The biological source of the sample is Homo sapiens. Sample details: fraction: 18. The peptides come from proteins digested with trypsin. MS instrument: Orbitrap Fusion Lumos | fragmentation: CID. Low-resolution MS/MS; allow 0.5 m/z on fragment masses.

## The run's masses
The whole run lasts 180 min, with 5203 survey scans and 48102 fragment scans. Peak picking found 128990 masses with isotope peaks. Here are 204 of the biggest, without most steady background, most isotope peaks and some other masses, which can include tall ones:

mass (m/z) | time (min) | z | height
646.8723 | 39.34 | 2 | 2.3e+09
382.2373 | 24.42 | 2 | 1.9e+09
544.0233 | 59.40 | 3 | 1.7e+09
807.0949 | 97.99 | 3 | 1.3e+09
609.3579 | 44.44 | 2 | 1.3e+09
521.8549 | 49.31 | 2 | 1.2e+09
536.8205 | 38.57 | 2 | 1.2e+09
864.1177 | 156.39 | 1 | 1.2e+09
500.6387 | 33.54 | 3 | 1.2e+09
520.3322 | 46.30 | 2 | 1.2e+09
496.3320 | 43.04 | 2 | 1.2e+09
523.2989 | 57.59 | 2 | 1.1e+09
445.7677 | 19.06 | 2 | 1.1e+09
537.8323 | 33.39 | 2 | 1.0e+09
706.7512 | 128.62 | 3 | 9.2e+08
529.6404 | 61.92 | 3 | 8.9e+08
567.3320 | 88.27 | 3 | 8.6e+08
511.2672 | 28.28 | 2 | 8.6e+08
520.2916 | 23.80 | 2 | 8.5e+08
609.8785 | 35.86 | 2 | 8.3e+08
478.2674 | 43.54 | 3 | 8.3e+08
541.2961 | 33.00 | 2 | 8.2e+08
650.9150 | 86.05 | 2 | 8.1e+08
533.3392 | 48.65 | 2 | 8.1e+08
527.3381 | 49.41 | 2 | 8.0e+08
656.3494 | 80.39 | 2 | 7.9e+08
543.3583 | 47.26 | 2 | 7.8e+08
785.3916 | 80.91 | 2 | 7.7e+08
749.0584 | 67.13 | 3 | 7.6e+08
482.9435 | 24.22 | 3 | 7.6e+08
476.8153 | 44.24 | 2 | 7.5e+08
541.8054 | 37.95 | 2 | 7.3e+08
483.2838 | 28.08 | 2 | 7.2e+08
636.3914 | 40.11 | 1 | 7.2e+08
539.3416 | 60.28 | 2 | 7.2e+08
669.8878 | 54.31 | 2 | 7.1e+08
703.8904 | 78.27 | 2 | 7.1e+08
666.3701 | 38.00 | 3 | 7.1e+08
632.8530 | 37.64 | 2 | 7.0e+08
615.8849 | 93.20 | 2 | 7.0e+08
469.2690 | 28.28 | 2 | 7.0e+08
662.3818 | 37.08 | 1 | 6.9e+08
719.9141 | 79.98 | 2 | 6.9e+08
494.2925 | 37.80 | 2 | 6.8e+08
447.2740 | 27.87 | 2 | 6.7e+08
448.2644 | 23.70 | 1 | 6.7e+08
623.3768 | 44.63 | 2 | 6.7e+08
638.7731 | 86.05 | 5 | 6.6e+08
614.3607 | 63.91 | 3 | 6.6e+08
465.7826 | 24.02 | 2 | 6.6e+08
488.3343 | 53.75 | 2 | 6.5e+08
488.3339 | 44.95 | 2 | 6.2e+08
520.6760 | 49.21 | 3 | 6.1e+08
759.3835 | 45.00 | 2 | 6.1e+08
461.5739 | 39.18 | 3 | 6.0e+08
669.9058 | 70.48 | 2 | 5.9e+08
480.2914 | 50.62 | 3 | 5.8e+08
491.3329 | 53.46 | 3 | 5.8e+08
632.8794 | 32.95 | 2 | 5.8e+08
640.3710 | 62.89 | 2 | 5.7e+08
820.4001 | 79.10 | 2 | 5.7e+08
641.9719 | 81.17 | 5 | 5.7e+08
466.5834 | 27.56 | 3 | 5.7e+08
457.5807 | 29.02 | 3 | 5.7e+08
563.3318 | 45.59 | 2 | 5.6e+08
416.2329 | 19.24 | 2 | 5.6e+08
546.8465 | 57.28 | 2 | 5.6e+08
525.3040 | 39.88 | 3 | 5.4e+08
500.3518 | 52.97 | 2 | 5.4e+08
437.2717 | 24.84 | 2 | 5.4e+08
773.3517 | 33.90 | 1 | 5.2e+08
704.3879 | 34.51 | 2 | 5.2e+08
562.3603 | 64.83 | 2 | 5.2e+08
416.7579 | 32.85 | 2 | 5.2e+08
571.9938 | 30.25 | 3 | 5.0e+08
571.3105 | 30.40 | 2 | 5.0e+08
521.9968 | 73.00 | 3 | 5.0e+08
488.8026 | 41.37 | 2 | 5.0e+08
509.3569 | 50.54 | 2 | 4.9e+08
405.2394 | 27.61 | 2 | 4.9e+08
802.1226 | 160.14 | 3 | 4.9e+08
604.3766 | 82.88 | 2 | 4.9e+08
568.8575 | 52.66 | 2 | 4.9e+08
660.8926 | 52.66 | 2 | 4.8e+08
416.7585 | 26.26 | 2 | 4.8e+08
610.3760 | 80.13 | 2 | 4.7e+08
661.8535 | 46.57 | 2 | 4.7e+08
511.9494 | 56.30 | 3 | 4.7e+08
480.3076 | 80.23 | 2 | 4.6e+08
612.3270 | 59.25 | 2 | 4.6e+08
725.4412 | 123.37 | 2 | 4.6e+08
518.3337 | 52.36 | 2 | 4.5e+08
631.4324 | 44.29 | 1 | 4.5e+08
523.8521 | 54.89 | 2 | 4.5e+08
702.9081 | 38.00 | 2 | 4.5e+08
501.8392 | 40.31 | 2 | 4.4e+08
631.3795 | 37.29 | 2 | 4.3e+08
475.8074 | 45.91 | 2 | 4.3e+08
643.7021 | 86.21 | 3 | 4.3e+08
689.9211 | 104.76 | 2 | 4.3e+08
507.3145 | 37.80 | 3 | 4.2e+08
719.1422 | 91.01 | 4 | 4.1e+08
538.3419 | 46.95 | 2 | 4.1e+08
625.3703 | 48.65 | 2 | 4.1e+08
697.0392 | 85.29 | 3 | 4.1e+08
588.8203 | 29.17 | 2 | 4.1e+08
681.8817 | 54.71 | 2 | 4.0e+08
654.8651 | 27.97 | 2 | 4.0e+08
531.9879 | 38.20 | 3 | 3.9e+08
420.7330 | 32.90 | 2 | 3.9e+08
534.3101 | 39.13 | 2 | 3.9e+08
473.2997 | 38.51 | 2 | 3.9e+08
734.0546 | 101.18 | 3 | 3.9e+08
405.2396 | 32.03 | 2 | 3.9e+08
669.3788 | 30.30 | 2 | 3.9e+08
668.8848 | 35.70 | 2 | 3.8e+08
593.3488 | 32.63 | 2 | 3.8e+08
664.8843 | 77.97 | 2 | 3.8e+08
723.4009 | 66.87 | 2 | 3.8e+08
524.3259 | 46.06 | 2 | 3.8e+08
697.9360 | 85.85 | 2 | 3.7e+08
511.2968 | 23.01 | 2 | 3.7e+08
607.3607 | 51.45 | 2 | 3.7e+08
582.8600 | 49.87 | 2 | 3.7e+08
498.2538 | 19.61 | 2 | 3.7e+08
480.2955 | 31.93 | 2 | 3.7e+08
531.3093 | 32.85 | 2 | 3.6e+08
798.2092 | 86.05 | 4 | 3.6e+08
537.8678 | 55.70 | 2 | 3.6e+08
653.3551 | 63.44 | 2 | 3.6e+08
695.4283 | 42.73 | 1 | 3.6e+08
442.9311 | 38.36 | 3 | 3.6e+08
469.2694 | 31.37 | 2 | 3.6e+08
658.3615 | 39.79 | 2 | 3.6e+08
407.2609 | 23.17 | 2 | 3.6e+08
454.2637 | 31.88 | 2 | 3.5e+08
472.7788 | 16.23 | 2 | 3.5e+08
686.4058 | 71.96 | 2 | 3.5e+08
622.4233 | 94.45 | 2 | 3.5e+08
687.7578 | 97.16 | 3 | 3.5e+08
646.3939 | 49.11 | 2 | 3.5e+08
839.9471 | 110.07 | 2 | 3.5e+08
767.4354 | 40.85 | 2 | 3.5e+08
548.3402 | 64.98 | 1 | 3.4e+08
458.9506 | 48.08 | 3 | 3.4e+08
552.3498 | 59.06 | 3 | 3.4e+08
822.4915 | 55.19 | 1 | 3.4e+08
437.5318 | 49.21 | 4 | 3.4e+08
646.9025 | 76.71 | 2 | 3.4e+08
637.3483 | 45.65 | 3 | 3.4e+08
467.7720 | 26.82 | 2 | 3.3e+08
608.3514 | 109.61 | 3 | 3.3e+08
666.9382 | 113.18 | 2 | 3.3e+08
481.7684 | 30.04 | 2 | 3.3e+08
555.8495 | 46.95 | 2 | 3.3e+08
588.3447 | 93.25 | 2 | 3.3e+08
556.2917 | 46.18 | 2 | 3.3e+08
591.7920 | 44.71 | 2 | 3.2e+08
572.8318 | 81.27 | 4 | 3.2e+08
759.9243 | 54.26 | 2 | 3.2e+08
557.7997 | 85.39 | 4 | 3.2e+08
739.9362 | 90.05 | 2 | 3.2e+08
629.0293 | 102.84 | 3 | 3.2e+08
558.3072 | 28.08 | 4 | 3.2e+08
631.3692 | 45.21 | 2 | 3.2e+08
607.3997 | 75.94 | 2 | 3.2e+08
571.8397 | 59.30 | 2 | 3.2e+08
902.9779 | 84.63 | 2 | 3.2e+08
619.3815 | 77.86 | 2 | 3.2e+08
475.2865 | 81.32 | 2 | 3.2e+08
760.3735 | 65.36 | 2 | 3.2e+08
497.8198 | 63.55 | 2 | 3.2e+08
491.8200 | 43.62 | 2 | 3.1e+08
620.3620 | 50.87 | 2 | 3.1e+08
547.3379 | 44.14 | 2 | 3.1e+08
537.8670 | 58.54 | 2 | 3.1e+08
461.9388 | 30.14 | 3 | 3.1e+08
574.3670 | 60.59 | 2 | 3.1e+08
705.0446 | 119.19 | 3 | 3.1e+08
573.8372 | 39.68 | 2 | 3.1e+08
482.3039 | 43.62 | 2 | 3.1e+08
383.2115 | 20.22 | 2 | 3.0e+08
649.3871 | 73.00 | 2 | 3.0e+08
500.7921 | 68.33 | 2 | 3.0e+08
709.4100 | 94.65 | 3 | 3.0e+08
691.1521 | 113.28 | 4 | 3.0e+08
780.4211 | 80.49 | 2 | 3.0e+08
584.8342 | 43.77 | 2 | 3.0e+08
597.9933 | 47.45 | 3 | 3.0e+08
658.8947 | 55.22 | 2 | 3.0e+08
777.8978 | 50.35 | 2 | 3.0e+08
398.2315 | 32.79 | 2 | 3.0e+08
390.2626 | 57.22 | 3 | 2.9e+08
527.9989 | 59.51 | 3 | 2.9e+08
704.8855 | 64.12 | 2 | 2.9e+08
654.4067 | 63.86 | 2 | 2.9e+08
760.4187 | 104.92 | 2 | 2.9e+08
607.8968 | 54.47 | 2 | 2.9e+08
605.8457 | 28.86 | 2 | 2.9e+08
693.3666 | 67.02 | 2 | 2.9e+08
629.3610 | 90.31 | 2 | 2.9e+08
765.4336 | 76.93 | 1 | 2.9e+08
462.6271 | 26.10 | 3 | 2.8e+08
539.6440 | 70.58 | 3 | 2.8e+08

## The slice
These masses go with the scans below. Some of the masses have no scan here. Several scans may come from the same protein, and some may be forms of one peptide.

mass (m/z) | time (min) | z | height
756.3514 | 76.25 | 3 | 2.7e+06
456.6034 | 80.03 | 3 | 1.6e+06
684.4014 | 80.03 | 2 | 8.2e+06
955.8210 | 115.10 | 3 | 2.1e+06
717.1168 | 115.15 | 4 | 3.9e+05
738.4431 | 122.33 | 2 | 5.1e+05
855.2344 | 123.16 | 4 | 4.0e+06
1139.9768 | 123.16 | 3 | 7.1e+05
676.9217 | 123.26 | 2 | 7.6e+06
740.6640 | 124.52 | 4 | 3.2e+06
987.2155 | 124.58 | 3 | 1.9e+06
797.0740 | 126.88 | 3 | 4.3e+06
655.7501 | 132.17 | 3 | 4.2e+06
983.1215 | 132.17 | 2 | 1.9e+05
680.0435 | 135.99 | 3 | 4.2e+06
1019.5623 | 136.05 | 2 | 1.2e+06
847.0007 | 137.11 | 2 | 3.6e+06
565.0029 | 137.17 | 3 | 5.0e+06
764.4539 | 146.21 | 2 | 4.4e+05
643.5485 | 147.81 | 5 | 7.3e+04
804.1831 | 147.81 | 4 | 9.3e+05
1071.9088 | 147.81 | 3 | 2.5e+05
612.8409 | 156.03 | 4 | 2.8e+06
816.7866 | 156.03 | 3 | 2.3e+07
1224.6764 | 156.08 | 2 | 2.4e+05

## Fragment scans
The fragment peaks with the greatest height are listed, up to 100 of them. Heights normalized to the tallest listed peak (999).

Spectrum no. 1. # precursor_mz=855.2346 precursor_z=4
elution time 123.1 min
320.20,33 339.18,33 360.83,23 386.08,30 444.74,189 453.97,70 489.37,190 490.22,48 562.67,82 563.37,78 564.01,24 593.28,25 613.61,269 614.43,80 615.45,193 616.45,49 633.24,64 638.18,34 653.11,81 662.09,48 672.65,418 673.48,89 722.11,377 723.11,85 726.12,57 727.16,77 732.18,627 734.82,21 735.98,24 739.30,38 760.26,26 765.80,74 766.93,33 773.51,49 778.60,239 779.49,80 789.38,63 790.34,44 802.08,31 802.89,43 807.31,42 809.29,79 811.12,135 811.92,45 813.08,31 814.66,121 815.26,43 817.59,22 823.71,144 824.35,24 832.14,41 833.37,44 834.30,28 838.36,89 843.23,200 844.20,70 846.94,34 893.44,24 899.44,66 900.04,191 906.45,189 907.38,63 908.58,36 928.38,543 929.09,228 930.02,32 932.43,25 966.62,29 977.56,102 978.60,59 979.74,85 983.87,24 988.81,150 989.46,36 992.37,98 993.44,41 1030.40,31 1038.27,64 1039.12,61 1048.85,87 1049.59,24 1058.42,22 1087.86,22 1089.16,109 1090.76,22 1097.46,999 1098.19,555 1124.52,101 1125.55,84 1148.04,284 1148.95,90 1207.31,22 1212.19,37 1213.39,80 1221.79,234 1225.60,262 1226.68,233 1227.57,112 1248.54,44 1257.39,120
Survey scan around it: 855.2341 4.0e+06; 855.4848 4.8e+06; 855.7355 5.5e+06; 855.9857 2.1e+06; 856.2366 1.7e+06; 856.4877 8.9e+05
Assigned peaks: 672.65 y8++, 722.11 y9++, 778.60 y10++, 843.23 y11++, 928.38 y13++, 992.37 y14++, 1048.85 y15++, 1097.46 y16++, 732.18 y16+++, 1148.04 y17++, 814.66 y18+++, 838.36 y19+++, 633.24 b5+, 807.31 b7+, 906.45 b8+, 977.56 b9+, 489.37 b9++, 1124.52 b10+, 1225.60 b11+, 811.12 b15++, 988.81 b18++, 789.38 b7-H2O+, 979.74 b18-H2O++, 615.45 y7++ or b5-H2O+, 907.38 b8+ 13C, 978.60 b9+ 13C, 1125.55 b10+ 13C, 1226.68 b11+ 13C
Proposed peptides:
  [TMT6plex]-SSGTASSVAFTPLQGLEIVNPQAAEK[TMT6plex]K[TMT6plex] (very strong, 99%)
From: U4/U6 small nuclear ribonucleoprotein Prp31 (PRPF31, Q8WWY3)

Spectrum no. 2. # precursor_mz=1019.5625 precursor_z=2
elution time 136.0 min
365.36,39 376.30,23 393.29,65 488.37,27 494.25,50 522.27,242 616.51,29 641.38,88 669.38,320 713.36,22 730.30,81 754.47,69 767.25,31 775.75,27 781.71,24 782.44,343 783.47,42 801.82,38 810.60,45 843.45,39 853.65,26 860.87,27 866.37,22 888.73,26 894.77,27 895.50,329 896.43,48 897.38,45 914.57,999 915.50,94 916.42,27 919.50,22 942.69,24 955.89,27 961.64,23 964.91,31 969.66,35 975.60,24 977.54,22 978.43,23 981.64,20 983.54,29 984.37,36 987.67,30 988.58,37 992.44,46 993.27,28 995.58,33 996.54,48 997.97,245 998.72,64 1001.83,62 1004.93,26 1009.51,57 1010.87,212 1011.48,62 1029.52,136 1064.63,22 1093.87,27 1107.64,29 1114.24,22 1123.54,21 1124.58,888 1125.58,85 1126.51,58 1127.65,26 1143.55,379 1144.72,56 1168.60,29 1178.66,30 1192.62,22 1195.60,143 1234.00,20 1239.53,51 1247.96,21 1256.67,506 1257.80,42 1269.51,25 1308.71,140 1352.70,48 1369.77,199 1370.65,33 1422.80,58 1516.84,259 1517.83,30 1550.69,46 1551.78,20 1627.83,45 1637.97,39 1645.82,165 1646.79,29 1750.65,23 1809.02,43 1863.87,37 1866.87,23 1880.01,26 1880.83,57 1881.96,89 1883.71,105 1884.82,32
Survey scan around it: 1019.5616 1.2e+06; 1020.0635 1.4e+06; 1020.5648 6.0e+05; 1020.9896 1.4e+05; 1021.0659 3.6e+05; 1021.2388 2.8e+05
Assigned peaks: 488.37 y4+, 616.51 y5+, 730.30 y6+, 843.45 y7+, 914.57 y8+, 1029.52 y9+, 1143.55 y10+, 1256.67 y11+, 1369.77 y12+, 1516.84 y13+, 1645.82 y14+, 393.29 b1+, 522.27 b2+, 669.38 b3+, 782.44 b4+, 895.50 b5+, 1009.51 b6+, 1124.58 b7+, 1195.60 b8+, 1308.71 b9+, 1422.80 b10+, 1637.97 b12+, 713.36 y6-NH3+, 1352.70 y12-NH3+, 1627.83 y14-H2O+, 992.44 b6-NH3+, 1107.64 b7-NH3+, 1178.66 b8-NH3+, 365.36 a1+, 494.25 a2+, 641.38 a3+, 754.47 a4+, 981.64 a6+, 1010.87 prec-H2O++, 783.47 b4+ 13C, 915.50 y8+ 13C, 993.27 b6-NH3+ 13C, 1144.72 y10+ 13C, 1257.80 y11+ 13C, 1370.65 y12+ 13C, 1517.83 y13+ 13C, 1646.79 y14+ 13C
Proposed peptides:
  [TMT6plex]-YEFILNDALNQSIIR (very strong, 99%)
From: Interleukin-1 alpha (IL1A, P01583)

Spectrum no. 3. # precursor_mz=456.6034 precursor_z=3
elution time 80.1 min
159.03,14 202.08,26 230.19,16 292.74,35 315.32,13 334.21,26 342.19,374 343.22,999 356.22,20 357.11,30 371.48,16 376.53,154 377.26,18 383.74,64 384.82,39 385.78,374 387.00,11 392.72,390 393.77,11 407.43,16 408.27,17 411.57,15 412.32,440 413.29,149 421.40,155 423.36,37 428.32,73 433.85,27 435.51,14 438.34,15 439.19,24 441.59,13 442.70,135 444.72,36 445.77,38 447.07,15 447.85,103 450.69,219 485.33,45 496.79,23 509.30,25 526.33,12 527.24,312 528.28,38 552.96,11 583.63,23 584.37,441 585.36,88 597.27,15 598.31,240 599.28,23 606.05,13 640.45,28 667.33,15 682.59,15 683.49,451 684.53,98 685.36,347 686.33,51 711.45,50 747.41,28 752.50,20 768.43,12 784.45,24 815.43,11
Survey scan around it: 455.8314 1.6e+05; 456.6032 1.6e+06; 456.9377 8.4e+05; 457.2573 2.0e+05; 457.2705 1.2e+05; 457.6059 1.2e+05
Assigned peaks: 527.24 y2+, 598.31 y3+, 685.36 y4+, 784.45 y5+, 392.72 y5++, 442.70 y6++, 485.33 b3+, 584.37 b4+, 292.74 b4++, 683.49 b5+, 342.19 b5++, 385.78 b6++, 421.40 b7++, 496.79 b8++, 509.30 y2-H2O+, 383.74 y5-H2O++, 412.32 b7-H2O++, 343.22 b1+ or y4++, 450.69 prec-H2O+++, 528.28 y2+ 13C, 585.36 b4+ 13C, 599.28 y3+ 13C, 684.53 b5+ 13C, 686.33 y4+ 13C
Proposed peptides:
  [TMT6plex]-LAAVVSAC[Trioxidation]K[TMT6plex] (strong, 90%)
From: DNA-dependent protein kinase catalytic subunit (PRKDC, P78527)

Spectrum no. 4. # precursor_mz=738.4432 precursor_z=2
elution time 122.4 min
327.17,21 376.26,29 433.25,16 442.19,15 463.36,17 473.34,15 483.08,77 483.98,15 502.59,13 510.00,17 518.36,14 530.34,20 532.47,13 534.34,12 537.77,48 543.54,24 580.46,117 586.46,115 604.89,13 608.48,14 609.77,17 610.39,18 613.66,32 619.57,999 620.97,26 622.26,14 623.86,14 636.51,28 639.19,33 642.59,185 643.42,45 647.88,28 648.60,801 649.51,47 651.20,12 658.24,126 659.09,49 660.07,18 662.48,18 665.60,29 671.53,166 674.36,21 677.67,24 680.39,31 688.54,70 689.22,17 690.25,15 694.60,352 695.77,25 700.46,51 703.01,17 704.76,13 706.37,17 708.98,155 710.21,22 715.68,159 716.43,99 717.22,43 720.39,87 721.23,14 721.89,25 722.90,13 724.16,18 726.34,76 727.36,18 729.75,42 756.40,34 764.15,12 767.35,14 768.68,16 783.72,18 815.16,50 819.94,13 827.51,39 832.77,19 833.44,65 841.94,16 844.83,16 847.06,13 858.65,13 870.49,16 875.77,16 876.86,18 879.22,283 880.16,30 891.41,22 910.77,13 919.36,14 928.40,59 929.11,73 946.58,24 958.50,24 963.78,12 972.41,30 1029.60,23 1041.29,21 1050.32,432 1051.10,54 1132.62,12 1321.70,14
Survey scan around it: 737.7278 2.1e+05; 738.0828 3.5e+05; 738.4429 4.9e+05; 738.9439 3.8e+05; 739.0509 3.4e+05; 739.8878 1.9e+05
Assigned peaks: 376.26 y1+, 720.39 y5+, 833.44 y6+, 946.58 y7+, 756.40 b4+, 827.51 b5+, 958.50 b6+, 1029.60 b7+, 721.23 y5+ 13C
Proposed peptides:
  [TMT6plex]-NWLLAMAAK[TMT6plex] (strong, 90%)
From: Denticleless protein homolog (DTL, Q9NZJ0)

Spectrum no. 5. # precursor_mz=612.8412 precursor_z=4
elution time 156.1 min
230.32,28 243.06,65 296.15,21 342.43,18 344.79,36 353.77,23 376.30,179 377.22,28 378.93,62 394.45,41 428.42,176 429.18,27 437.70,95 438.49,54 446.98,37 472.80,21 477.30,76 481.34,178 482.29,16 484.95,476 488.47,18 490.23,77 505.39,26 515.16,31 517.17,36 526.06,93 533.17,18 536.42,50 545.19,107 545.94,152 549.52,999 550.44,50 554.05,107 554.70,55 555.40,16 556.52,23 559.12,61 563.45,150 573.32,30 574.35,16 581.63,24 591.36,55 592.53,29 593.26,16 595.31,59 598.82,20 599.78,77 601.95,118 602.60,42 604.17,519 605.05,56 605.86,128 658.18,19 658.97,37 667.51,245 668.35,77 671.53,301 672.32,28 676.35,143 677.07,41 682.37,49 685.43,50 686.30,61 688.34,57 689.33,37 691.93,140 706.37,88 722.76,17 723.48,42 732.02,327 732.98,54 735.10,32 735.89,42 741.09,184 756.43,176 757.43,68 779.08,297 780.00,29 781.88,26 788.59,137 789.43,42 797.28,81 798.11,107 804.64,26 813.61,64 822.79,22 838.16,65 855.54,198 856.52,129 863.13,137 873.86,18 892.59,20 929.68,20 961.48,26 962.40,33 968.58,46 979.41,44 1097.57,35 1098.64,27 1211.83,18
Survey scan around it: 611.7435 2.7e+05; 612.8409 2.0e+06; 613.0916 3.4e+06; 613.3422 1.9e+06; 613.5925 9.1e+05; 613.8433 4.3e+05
Assigned peaks: 376.30 y1+, 477.30 y2+, 591.36 y3+, 706.37 y4+, 979.41 y7+, 676.35 y10++, 741.09 y11++, 797.28 y12++, 685.43 b4+, 756.43 b5+, 855.54 b6+, 428.42 b6++, 968.58 b7+, 484.95 b7++, 1097.57 b8+, 549.52 b8++, 605.86 b9++, 671.53 b10++, 779.08 b12++, 961.48 y7-H2O+, 732.02 y11-H2O++, 863.13 b14-H2O++, 667.51 y10-H2O++ or b4-H2O+, 788.59 y12-H2O++ or y5-NH3+, 377.22 y1+ 13C, 757.43 b5+ 13C, 856.52 b6+ 13C, 1098.64 b8+ 13C
Proposed peptides:
  [TMT6plex]-NLDLAVLELMQSSVDNTK[TMT6plex] (very strong, 99%)
From: DNA-dependent protein kinase catalytic subunit (PRKDC, P78527)

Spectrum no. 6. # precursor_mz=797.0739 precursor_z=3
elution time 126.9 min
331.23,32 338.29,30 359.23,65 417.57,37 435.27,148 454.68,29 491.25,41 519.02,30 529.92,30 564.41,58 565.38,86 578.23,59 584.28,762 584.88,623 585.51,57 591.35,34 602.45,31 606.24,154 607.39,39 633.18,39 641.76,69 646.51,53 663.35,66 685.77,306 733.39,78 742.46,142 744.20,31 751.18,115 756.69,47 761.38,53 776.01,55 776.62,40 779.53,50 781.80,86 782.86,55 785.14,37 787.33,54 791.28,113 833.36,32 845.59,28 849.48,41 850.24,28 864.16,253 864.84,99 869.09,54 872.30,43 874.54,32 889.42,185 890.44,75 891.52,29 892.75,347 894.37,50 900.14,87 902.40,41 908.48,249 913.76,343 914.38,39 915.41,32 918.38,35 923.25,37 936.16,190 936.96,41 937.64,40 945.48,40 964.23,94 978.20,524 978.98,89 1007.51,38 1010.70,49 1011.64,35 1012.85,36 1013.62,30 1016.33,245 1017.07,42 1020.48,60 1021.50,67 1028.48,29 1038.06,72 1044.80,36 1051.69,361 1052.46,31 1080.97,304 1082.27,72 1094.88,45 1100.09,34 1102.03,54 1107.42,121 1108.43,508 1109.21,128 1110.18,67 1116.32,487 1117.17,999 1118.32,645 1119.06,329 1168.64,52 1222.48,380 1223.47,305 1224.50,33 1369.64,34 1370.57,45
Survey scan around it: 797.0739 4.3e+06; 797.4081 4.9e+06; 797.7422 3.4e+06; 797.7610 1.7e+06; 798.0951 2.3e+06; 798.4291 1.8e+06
Assigned peaks: 435.27 y3+, 564.41 y4+, 663.35 y5+, 584.28 y7++, 751.18 y10++, 892.75 y12++, 936.16 y13++, 1016.33 y14++, 359.23 b1+, 606.24 b3+, 889.42 b5+, 1107.42 b7+, 1222.48 b8+, 864.16 b10++, 913.76 b11++, 978.20 b12++, 1051.69 b13++, 1108.43 b14++, 331.23 a1+, 491.25 a2+, 578.23 a3+, 685.77 b9++ or y9++, 791.28 prec-H2O+++, 607.39 b3+ 13C, 890.44 b5+ 13C, 1223.47 b8+ 13C
Proposed peptides:
  [TMT6plex]-EC[Carbamidomethyl]SPWMSDFK[TMT6plex]VEFLR (very strong, 99%)
From: DNA-dependent protein kinase catalytic subunit (PRKDC, P78527)

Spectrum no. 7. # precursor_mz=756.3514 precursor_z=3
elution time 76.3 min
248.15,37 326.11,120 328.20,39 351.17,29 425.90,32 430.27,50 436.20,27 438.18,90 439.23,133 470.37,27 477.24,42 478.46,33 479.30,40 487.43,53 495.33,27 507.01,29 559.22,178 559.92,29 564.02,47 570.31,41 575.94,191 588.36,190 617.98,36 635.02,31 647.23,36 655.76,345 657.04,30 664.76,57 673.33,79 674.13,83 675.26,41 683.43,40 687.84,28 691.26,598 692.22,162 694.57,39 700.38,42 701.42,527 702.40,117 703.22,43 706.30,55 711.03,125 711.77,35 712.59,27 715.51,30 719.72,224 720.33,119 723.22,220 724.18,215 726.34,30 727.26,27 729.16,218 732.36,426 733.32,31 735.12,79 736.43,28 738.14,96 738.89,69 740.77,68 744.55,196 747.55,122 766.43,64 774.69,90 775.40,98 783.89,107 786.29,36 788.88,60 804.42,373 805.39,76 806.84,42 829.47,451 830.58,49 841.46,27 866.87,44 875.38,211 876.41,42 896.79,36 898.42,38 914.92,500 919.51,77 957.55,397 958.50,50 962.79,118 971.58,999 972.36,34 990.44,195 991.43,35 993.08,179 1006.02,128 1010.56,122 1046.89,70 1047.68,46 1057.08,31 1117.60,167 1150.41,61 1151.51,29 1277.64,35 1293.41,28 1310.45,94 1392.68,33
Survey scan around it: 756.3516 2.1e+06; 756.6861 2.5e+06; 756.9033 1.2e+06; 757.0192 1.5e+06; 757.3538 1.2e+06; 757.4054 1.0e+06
Assigned peaks: 326.11 y2+, 439.23 y3+, 691.26 y5+, 804.42 y6+, 875.38 y7+, 990.44 y8+, 1150.41 y9+, 575.94 y9++, 1310.45 y10+, 655.76 y10++, 719.72 y11++, 783.89 y12++, 919.51 y15++, 430.27 b2+, 588.36 b4+, 701.42 b5+, 829.47 b6+, 957.55 b7+, 1117.60 b8+, 1277.64 b9+, 1392.68 b10+, 732.36 b11++, 788.88 b12++, 914.92 b14++, 971.58 b15++, 570.31 b4-H2O+, 683.43 b5-H2O+, 559.22 y4-NH3+ or b8++, 692.22 y5+ 13C, 702.40 b5+ 13C, 805.39 y6+ 13C, 830.58 b6+ 13C, 876.41 y7+ 13C, 958.50 b7+ 13C, 991.43 y8+ 13C, 1151.51 y9+ 13C
Proposed peptides:
  [TMT6plex]-SLGTIQQC[Carbamidomethyl]C[Carbamidomethyl]DAIDHLC[Trioxidation]R (strong, 90%)
From: DNA-dependent protein kinase catalytic subunit (PRKDC, P78527)

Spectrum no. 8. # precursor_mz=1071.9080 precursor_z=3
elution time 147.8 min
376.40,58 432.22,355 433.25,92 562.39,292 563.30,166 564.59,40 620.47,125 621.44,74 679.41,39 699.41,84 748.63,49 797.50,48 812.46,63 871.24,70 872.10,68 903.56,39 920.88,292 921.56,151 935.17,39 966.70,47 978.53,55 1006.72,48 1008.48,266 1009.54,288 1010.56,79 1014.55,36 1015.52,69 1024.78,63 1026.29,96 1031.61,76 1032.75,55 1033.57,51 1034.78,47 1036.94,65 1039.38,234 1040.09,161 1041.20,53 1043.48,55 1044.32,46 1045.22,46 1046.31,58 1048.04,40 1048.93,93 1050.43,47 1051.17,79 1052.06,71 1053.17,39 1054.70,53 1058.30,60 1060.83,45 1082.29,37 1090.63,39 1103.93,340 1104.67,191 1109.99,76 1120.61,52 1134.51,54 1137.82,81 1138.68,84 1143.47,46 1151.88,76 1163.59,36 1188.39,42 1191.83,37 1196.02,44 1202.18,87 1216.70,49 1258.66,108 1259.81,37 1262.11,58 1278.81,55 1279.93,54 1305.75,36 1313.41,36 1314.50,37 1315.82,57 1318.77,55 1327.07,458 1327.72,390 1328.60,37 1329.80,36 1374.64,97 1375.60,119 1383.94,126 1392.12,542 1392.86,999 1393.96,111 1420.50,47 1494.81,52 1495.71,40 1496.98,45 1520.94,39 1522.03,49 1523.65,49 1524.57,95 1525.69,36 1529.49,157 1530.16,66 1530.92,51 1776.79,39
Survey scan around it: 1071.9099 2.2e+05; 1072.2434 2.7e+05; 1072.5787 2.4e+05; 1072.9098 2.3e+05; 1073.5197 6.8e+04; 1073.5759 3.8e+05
Assigned peaks: 376.40 y1+, 562.39 y2+, 1008.48 y6+, 1137.82 y7+, 1494.81 y8+, 920.88 y11++, 1258.66 y17++, 1392.12 y20++, 432.22 b2+, 699.41 b5+, 812.46 b6+, 1374.64 b11+, 1039.38 b15++, 1103.93 b16++, 1327.07 b20++, 1009.54 b8-H2O+, 433.25 b2+ 13C, 1495.71 y8+ 13C
Proposed peptides:
  [TMT6plex]-SDPGLLTNTMDVFVK[TMT6plex]EPSFDWK[TMT6plex] (very strong, 98%)
From: DNA-dependent protein kinase catalytic subunit (PRKDC, P78527)

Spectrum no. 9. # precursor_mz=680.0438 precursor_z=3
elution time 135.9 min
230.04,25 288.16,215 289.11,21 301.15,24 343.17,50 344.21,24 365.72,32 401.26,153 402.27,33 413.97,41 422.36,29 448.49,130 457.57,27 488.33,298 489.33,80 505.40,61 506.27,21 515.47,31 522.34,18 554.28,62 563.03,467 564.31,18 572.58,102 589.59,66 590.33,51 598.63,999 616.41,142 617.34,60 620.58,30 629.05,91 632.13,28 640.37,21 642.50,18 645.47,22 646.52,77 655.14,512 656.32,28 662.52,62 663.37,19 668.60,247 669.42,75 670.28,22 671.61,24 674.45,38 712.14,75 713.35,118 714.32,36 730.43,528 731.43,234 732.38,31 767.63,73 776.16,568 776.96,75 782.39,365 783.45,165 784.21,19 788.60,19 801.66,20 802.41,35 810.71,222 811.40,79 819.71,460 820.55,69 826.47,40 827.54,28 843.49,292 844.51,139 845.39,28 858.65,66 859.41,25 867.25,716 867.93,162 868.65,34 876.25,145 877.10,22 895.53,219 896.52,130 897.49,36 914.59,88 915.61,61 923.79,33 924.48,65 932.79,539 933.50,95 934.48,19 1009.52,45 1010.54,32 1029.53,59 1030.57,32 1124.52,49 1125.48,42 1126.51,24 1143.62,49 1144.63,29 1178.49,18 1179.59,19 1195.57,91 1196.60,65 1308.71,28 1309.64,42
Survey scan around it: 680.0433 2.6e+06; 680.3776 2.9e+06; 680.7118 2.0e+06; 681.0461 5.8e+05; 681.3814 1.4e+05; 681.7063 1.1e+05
Same neutral mass as scan 2, in a different charge state and at about the same time. Recurring here: that scan's b9+, y4+, y5+, y6+, y7+, y8+, y9+ and y10+.
Assigned peaks: 288.16 y2+, 401.26 y3+, 488.33 y4+, 616.41 y5+, 730.43 y6+, 365.72 y6++, 843.49 y7+, 422.36 y7++, 914.59 y8+, 1029.53 y9+, 515.47 y9++, 1143.62 y10+, 572.58 y10++, 629.05 y11++, 522.34 b2+, 782.39 b4+, 895.53 b5+, 1009.52 b6+, 1124.52 b7+, 563.03 b7++, 1195.57 b8+, 598.63 b8++, 1308.71 b9+, 655.14 b9++, 776.16 b11++, 819.71 b12++, 876.25 b13++, 932.79 b14++, 713.35 y6-NH3+, 810.71 b12-H2O++, 867.25 b13-H2O++, 402.27 y3+ 13C, 489.33 y4+ 13C, 617.34 y5+ 13C, 714.32 y6-NH3+ 13C, 731.43 y6+ 13C, 783.45 b4+ 13C, 844.51 y7+ 13C, 896.52 b5+ 13C, 915.61 y8+ 13C, 1010.54 b6+ 13C, 1030.57 y9+ 13C, 1125.48 b7+ 13C, 1144.63 y10+ 13C, 1196.60 b8+ 13C
Proposed peptides:
  [TMT6plex]-YEFILNDALNQSIIR (very strong, 99%)
From: Interleukin-1 alpha (IL1A, P01583)

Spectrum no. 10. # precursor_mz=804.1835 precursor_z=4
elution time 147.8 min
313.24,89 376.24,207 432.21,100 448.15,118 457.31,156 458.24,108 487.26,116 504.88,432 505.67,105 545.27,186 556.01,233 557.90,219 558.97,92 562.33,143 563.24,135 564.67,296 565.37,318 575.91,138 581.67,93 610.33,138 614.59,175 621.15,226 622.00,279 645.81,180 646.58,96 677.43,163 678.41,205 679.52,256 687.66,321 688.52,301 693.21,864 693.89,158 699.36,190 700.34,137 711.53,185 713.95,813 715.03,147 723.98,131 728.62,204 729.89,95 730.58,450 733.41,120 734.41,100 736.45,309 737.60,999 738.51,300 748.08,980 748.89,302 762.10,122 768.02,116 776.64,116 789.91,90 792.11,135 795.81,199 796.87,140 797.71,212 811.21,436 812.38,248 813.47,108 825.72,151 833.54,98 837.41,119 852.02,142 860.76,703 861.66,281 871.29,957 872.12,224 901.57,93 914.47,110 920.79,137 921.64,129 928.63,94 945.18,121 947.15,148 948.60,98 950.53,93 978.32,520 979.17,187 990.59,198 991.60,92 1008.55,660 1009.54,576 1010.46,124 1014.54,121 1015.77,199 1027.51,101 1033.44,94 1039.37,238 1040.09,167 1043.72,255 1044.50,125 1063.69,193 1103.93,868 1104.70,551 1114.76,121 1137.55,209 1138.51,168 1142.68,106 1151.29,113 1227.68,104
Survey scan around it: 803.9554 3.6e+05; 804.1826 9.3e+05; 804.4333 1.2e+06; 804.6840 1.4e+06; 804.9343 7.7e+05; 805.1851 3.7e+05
The same neutral mass as scan 8, in a different charge state and at about the same time. Recurring here: that scan's b5+, b15++, b16++, y1+, y2+, y6+, y7+ and y11++.
Assigned peaks: 376.24 y1+, 562.33 y2+, 677.43 y3+, 1008.55 y6+, 504.88 y6++, 1137.55 y7+, 748.08 y8++, 920.79 y11++, 978.32 y12++, 1043.72 y13++, 1151.29 y15++, 432.21 b2+, 699.36 b5+, 1027.51 b8+, 687.66 b11++, 737.60 b12++, 811.21 b13++, 860.76 b14++, 1039.37 b15++, 1103.93 b16++, 1138.51 y7+ 13C
Proposed peptides:
  [TMT6plex]-SDPGLLTNTMDVFVK[TMT6plex]EPSFDWK[TMT6plex] (very strong, 99%)
From: DNA-dependent protein kinase catalytic subunit (PRKDC, P78527)

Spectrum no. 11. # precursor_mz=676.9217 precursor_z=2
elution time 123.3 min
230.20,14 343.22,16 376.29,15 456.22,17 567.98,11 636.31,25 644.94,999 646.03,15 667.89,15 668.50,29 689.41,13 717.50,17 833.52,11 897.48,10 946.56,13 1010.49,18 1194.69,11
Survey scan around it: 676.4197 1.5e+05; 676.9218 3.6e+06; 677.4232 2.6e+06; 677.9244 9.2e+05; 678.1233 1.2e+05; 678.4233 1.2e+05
Assigned peaks: 376.29 y1+, 636.31 y3+, 717.50 b4+
Proposed peptides:
  [TMT6plex]-LLNFLM[Oxidation]K[TMT6plex] (strong, 90%)
From: DNA-dependent protein kinase catalytic subunit (PRKDC, P78527)

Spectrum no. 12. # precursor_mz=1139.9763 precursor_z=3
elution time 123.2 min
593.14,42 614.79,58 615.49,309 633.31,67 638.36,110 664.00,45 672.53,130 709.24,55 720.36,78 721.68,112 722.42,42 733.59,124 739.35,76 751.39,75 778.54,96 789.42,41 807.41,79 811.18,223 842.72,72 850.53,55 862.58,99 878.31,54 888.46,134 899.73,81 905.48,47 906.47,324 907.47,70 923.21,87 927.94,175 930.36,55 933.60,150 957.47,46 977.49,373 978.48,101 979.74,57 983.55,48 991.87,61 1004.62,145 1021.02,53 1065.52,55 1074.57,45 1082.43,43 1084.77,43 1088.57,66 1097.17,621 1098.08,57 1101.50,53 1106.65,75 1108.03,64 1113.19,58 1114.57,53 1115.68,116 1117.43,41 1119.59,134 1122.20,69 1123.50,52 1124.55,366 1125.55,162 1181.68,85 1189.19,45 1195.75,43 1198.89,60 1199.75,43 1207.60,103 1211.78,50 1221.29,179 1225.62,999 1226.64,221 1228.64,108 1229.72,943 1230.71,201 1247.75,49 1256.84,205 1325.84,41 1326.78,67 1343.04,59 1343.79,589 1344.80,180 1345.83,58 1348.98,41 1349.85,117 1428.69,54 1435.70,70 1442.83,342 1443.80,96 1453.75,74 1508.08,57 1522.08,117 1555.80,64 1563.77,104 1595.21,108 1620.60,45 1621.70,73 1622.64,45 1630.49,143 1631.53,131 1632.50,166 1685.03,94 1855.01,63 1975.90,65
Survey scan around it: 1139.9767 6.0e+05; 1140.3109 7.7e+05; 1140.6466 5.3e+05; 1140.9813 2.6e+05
Same neutral mass as scan 1, at another charge and at about the same time. Shared peaks include that scan's b9+, b10+, b11+, b15++, y8++, y10++, y13++ and y16++.
Assigned peaks: 733.59 y2+, 862.58 y3+, 933.60 y4+, 1004.62 y5+, 1229.72 y7+, 615.49 y7++, 1343.79 y8+, 672.53 y8++, 1442.83 y9+, 778.54 y10++, 1685.03 y11+, 899.73 y12++, 1855.01 y13+, 927.94 y13++, 1097.17 y16++, 1221.29 y18++, 1256.84 y19++, 1349.85 y21++, 1508.08 y25++, 633.31 b5+, 720.36 b6+, 807.41 b7+, 906.47 b8+, 977.49 b9+, 1124.55 b10+, 1225.62 b11+, 1435.70 b13+, 1563.77 b14+, 811.18 b15++, 1975.90 b18+, 1522.08 b26++, 1115.68 y6-NH3+, 1211.78 y7-H2O+, 1325.84 y8-H2O+, 1326.78 y8-NH3+, 1247.75 y19-H2O++, 789.42 b7-H2O+, 888.46 b8-H2O+, 923.21 b17-H2O++ or y22-H2O+++, 1207.60 b11-H2O+ or b22++, 907.47 b8+ 13C, 978.48 b9+ 13C, 1125.55 b10+ 13C, 1226.64 b11+ 13C, 1230.71 y7+ 13C, 1344.80 y8+ 13C, 1443.80 y9+ 13C
Proposed peptides:
  [TMT6plex]-SSGTASSVAFTPLQGLEIVNPQAAEK[TMT6plex]K[TMT6plex] (very strong, 99%)
From: U4/U6 small nuclear ribonucleoprotein Prp31 (PRPF31, Q8WWY3)

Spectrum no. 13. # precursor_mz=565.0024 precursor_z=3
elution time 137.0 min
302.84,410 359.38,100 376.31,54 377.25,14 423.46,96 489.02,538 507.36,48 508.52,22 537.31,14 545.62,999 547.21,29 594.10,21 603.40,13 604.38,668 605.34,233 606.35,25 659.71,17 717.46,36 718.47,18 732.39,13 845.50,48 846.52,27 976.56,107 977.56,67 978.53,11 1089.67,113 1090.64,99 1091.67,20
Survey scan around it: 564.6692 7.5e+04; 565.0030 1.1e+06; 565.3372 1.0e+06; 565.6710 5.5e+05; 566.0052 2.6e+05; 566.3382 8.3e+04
Assigned peaks: 376.31 y1+, 507.36 y2+, 604.38 y3+, 302.84 y3++, 717.46 y4+, 359.38 y4++, 732.39 b4+, 845.50 b5+, 423.46 b5++, 976.56 b6+, 489.02 b6++, 1089.67 b7+, 545.62 b7++, 594.10 b8++, 377.25 y1+ 13C, 508.52 y2+ 13C, 605.34 y3+ 13C, 718.47 y4+ 13C, 846.52 b5+ 13C, 977.56 b6+ 13C, 1090.64 b7+ 13C
Proposed peptides:
  [TMT6plex]-QFINLMLPMK[TMT6plex] (very strong, 99%)
From: DNA-dependent protein kinase catalytic subunit (PRKDC, P78527)

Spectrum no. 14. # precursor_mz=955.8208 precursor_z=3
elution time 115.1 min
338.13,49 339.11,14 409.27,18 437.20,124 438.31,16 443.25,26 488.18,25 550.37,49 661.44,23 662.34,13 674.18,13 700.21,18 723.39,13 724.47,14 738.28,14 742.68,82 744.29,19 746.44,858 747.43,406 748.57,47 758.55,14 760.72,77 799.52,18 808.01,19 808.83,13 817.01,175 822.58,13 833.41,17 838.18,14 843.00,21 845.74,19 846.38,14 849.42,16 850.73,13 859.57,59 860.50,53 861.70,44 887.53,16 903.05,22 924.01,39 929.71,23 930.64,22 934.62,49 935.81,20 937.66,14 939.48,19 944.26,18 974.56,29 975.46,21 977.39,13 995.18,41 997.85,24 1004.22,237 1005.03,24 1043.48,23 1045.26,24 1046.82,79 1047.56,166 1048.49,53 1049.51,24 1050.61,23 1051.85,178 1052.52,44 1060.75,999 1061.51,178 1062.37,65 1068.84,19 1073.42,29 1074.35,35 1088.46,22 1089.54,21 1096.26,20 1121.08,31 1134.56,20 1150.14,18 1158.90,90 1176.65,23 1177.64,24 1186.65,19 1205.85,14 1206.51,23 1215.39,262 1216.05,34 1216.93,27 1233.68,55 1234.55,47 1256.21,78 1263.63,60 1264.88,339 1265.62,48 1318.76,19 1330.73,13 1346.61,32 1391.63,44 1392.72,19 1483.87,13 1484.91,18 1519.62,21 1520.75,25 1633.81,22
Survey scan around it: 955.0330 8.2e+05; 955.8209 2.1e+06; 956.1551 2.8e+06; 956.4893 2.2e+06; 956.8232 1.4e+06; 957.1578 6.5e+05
Assigned peaks: 338.13 y2+, 437.20 y3+, 550.37 y4+, 746.44 y6+, 859.57 y7+, 974.56 y8+, 1176.65 y10+, 1233.68 y11+, 443.25 b3+, 661.44 b5+, 1047.56 b9+, 1134.56 b10+, 1263.63 b11+, 1391.63 b12+, 1519.62 b13+, 817.01 b14++, 903.05 b16++, 1004.22 b18++, 1060.75 b19++, 1158.90 b21++, 1215.39 b22++, 1264.88 b23++, 1051.85 b19-H2O++, 438.31 y3+ 13C, 662.34 b5+ 13C, 747.43 y6+ 13C, 975.46 y8+ 13C, 1048.49 b9+ 13C, 1234.55 y11+ 13C, 1392.72 b12+ 13C
Proposed peptides:
  [TMT6plex]-AAASMGDTLSEQQLGDSDIPVIVYR (very strong, 99%)
From: Arf-GAP with Rho-GAP domain, ANK repeat and PH domain-containing protein 1 (ARAP1, Q96P48)

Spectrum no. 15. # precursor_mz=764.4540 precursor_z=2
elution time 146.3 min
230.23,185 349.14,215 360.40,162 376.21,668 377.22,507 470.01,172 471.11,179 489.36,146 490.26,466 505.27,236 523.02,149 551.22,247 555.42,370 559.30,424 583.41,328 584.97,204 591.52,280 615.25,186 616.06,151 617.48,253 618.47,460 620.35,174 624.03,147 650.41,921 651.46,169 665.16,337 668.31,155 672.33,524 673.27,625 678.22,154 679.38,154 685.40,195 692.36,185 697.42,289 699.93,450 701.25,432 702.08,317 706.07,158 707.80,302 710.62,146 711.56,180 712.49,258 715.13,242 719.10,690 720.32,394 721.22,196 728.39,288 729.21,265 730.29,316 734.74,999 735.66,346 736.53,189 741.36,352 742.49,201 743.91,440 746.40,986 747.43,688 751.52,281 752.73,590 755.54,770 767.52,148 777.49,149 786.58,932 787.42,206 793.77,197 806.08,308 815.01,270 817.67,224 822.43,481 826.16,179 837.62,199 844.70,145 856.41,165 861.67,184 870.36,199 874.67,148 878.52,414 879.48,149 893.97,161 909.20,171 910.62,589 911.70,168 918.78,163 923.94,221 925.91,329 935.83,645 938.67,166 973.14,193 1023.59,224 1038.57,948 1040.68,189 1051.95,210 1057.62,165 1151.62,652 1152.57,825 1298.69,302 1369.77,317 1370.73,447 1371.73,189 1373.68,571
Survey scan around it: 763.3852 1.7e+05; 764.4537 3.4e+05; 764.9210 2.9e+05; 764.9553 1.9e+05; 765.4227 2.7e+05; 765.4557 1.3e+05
Assigned peaks: 376.21 y1+, 505.27 y2+, 618.47 y3+, 878.52 y5+, 1038.57 y6+, 1151.62 y7+, 490.26 b2+, 650.41 b3+, 910.62 b5+, 1023.59 b6+, 1152.57 b7+, 349.14 a1+, 755.54 prec-H2O++, 651.46 b3+ 13C, 879.48 y5+ 13C, 911.70 b5+ 13C
Proposed peptides:
  [TMT6plex]-FLC[Carbamidomethyl]IFLEK[TMT6plex] (very strong, 98%)
From: DNA-dependent protein kinase catalytic subunit (PRKDC, P78527)

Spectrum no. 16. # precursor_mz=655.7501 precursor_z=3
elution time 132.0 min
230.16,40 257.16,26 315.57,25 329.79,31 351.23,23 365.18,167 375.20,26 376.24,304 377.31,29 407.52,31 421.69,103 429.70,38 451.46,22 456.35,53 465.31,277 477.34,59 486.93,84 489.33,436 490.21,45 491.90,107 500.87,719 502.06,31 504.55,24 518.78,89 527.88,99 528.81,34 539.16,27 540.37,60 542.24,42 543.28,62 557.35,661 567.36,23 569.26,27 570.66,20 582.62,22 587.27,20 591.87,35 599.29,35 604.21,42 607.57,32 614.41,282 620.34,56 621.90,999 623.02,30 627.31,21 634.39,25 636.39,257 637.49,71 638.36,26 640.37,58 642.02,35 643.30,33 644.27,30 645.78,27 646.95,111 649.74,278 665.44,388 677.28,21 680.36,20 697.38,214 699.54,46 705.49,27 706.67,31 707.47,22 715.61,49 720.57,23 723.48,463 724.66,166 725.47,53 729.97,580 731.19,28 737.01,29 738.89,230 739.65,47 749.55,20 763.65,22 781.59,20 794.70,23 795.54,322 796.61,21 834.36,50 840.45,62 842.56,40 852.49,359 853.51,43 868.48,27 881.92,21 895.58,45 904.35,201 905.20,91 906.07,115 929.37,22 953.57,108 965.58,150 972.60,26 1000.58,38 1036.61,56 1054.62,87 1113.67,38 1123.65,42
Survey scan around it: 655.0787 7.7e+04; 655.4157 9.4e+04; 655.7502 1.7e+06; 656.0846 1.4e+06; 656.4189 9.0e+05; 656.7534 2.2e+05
Assigned peaks: 376.24 y1+, 489.33 y2+, 636.39 y3+, 723.48 y4+, 852.49 y5+, 965.58 y6+, 1036.61 y7+, 518.78 y7++, 1123.65 y8+, 365.18 b3++, 842.56 b4+, 421.69 b4++, 465.31 b5++, 1000.58 b6+, 500.87 b6++, 1113.67 b7+, 557.35 b7++, 621.90 b8++, 665.44 b9++, 738.89 b10++, 795.54 b11++, 491.90 b6-H2O++, 729.97 b10-H2O++, 649.74 prec-H2O+++, 377.31 y1+ 13C, 490.21 y2+ 13C, 637.49 y3+ 13C, 724.66 y4+ 13C, 853.51 y5+ 13C
Proposed peptides:
  [TMT6plex]-K[TMT6plex]AALSALESFLK[TMT6plex] (very strong, 99%)
From: DNA-dependent protein kinase catalytic subunit (PRKDC, P78527)

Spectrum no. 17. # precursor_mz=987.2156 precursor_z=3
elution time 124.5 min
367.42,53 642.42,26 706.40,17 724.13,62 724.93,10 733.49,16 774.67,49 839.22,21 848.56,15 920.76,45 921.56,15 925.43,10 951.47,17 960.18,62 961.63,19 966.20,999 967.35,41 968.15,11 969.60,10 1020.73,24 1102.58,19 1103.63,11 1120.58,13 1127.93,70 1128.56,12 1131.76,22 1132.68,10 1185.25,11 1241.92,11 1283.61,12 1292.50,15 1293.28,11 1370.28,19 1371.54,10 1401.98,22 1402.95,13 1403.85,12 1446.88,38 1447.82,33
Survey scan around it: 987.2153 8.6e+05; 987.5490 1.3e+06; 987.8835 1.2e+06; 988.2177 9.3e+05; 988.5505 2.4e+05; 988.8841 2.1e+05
Assigned peaks: 367.42 y2++, 1131.76 y6+, 1446.88 y9+, 724.13 y9++, 774.67 y10++, 839.22 y11++, 920.76 y12++, 1020.73 y14++, 1127.93 y16++, 706.40 b4+, 642.42 b9++, 1132.68 y6+ 13C, 1447.82 y9+ 13C
Proposed peptides:
  [TMT6plex]-M[Oxidation]TLDTLSIYETPSMGLLDK[TMT6plex]K[TMT6plex] (very strong, 99%)
From: Eukaryotic translation initiation factor 3 subunit B (EIF3B, P55884)

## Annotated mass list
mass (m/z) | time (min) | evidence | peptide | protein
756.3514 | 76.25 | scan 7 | [TMT6plex]-SLGTIQQC[Carbamidomethyl]C[Carbamidomethyl]DAIDHLC[Trioxidation]R | PRKDC
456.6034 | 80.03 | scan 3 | [TMT6plex]-LAAVVSAC[Trioxidation]K[TMT6plex] | PRKDC
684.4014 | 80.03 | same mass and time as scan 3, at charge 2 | [TMT6plex]-LAAVVSAC[Trioxidation]K[TMT6plex] | PRKDC
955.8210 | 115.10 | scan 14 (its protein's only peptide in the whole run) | [TMT6plex]-AAASMGDTLSEQQLGDSDIPVIVYR | ARAP1 (rests on one peptide)
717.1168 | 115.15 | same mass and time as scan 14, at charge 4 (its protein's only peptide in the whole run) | [TMT6plex]-AAASMGDTLSEQQLGDSDIPVIVYR | ARAP1 (rests on one peptide)
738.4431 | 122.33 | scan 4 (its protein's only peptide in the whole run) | [TMT6plex]-NWLLAMAAK[TMT6plex] | DTL (rests on one peptide)
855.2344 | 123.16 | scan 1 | [TMT6plex]-SSGTASSVAFTPLQGLEIVNPQAAEK[TMT6plex]K[TMT6plex] | PRPF31
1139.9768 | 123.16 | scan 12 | [TMT6plex]-SSGTASSVAFTPLQGLEIVNPQAAEK[TMT6plex]K[TMT6plex] | PRPF31
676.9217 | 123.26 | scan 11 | [TMT6plex]-LLNFLM[Oxidation]K[TMT6plex] | PRKDC
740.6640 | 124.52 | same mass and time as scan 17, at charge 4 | [TMT6plex]-M[Oxidation]TLDTLSIYETPSMGLLDK[TMT6plex]K[TMT6plex] | EIF3B
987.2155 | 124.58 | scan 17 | [TMT6plex]-M[Oxidation]TLDTLSIYETPSMGLLDK[TMT6plex]K[TMT6plex] | EIF3B
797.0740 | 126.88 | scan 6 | [TMT6plex]-EC[Carbamidomethyl]SPWMSDFK[TMT6plex]VEFLR | PRKDC
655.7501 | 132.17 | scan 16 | [TMT6plex]-K[TMT6plex]AALSALESFLK[TMT6plex] | PRKDC
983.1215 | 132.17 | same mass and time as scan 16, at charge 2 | [TMT6plex]-K[TMT6plex]AALSALESFLK[TMT6plex] | PRKDC
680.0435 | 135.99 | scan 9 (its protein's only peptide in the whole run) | [TMT6plex]-YEFILNDALNQSIIR | IL1A (rests on one peptide)
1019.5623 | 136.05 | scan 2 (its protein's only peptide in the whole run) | [TMT6plex]-YEFILNDALNQSIIR | IL1A (rests on one peptide)
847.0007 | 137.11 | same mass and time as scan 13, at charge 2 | [TMT6plex]-QFINLMLPMK[TMT6plex] | PRKDC
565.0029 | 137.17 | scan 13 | [TMT6plex]-QFINLMLPMK[TMT6plex] | PRKDC
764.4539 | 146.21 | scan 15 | [TMT6plex]-FLC[Carbamidomethyl]IFLEK[TMT6plex] | PRKDC
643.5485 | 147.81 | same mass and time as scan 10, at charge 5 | [TMT6plex]-SDPGLLTNTMDVFVK[TMT6plex]EPSFDWK[TMT6plex] | PRKDC
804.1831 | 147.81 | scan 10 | [TMT6plex]-SDPGLLTNTMDVFVK[TMT6plex]EPSFDWK[TMT6plex] | PRKDC
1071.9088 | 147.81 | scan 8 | [TMT6plex]-SDPGLLTNTMDVFVK[TMT6plex]EPSFDWK[TMT6plex] | PRKDC
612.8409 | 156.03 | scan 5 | [TMT6plex]-NLDLAVLELMQSSVDNTK[TMT6plex] | PRKDC
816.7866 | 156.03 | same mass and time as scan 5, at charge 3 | [TMT6plex]-NLDLAVLELMQSSVDNTK[TMT6plex] | PRKDC
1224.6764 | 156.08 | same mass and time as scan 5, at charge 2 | [TMT6plex]-NLDLAVLELMQSSVDNTK[TMT6plex] | PRKDC

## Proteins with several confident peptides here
- Scans 3, 5, 6, 7, 8, 10, 11, 13, 15 and 16: 9 peptides of DNA-dependent protein kinase catalytic subunit (PRKDC, P78527). These scans cover residues 88-95, 310-321, 1120-1136, 1448-1456, 1574-1591, 2215-2221, 3682-3696, 3966-3975 and 3993-4014 of its 4128 residues.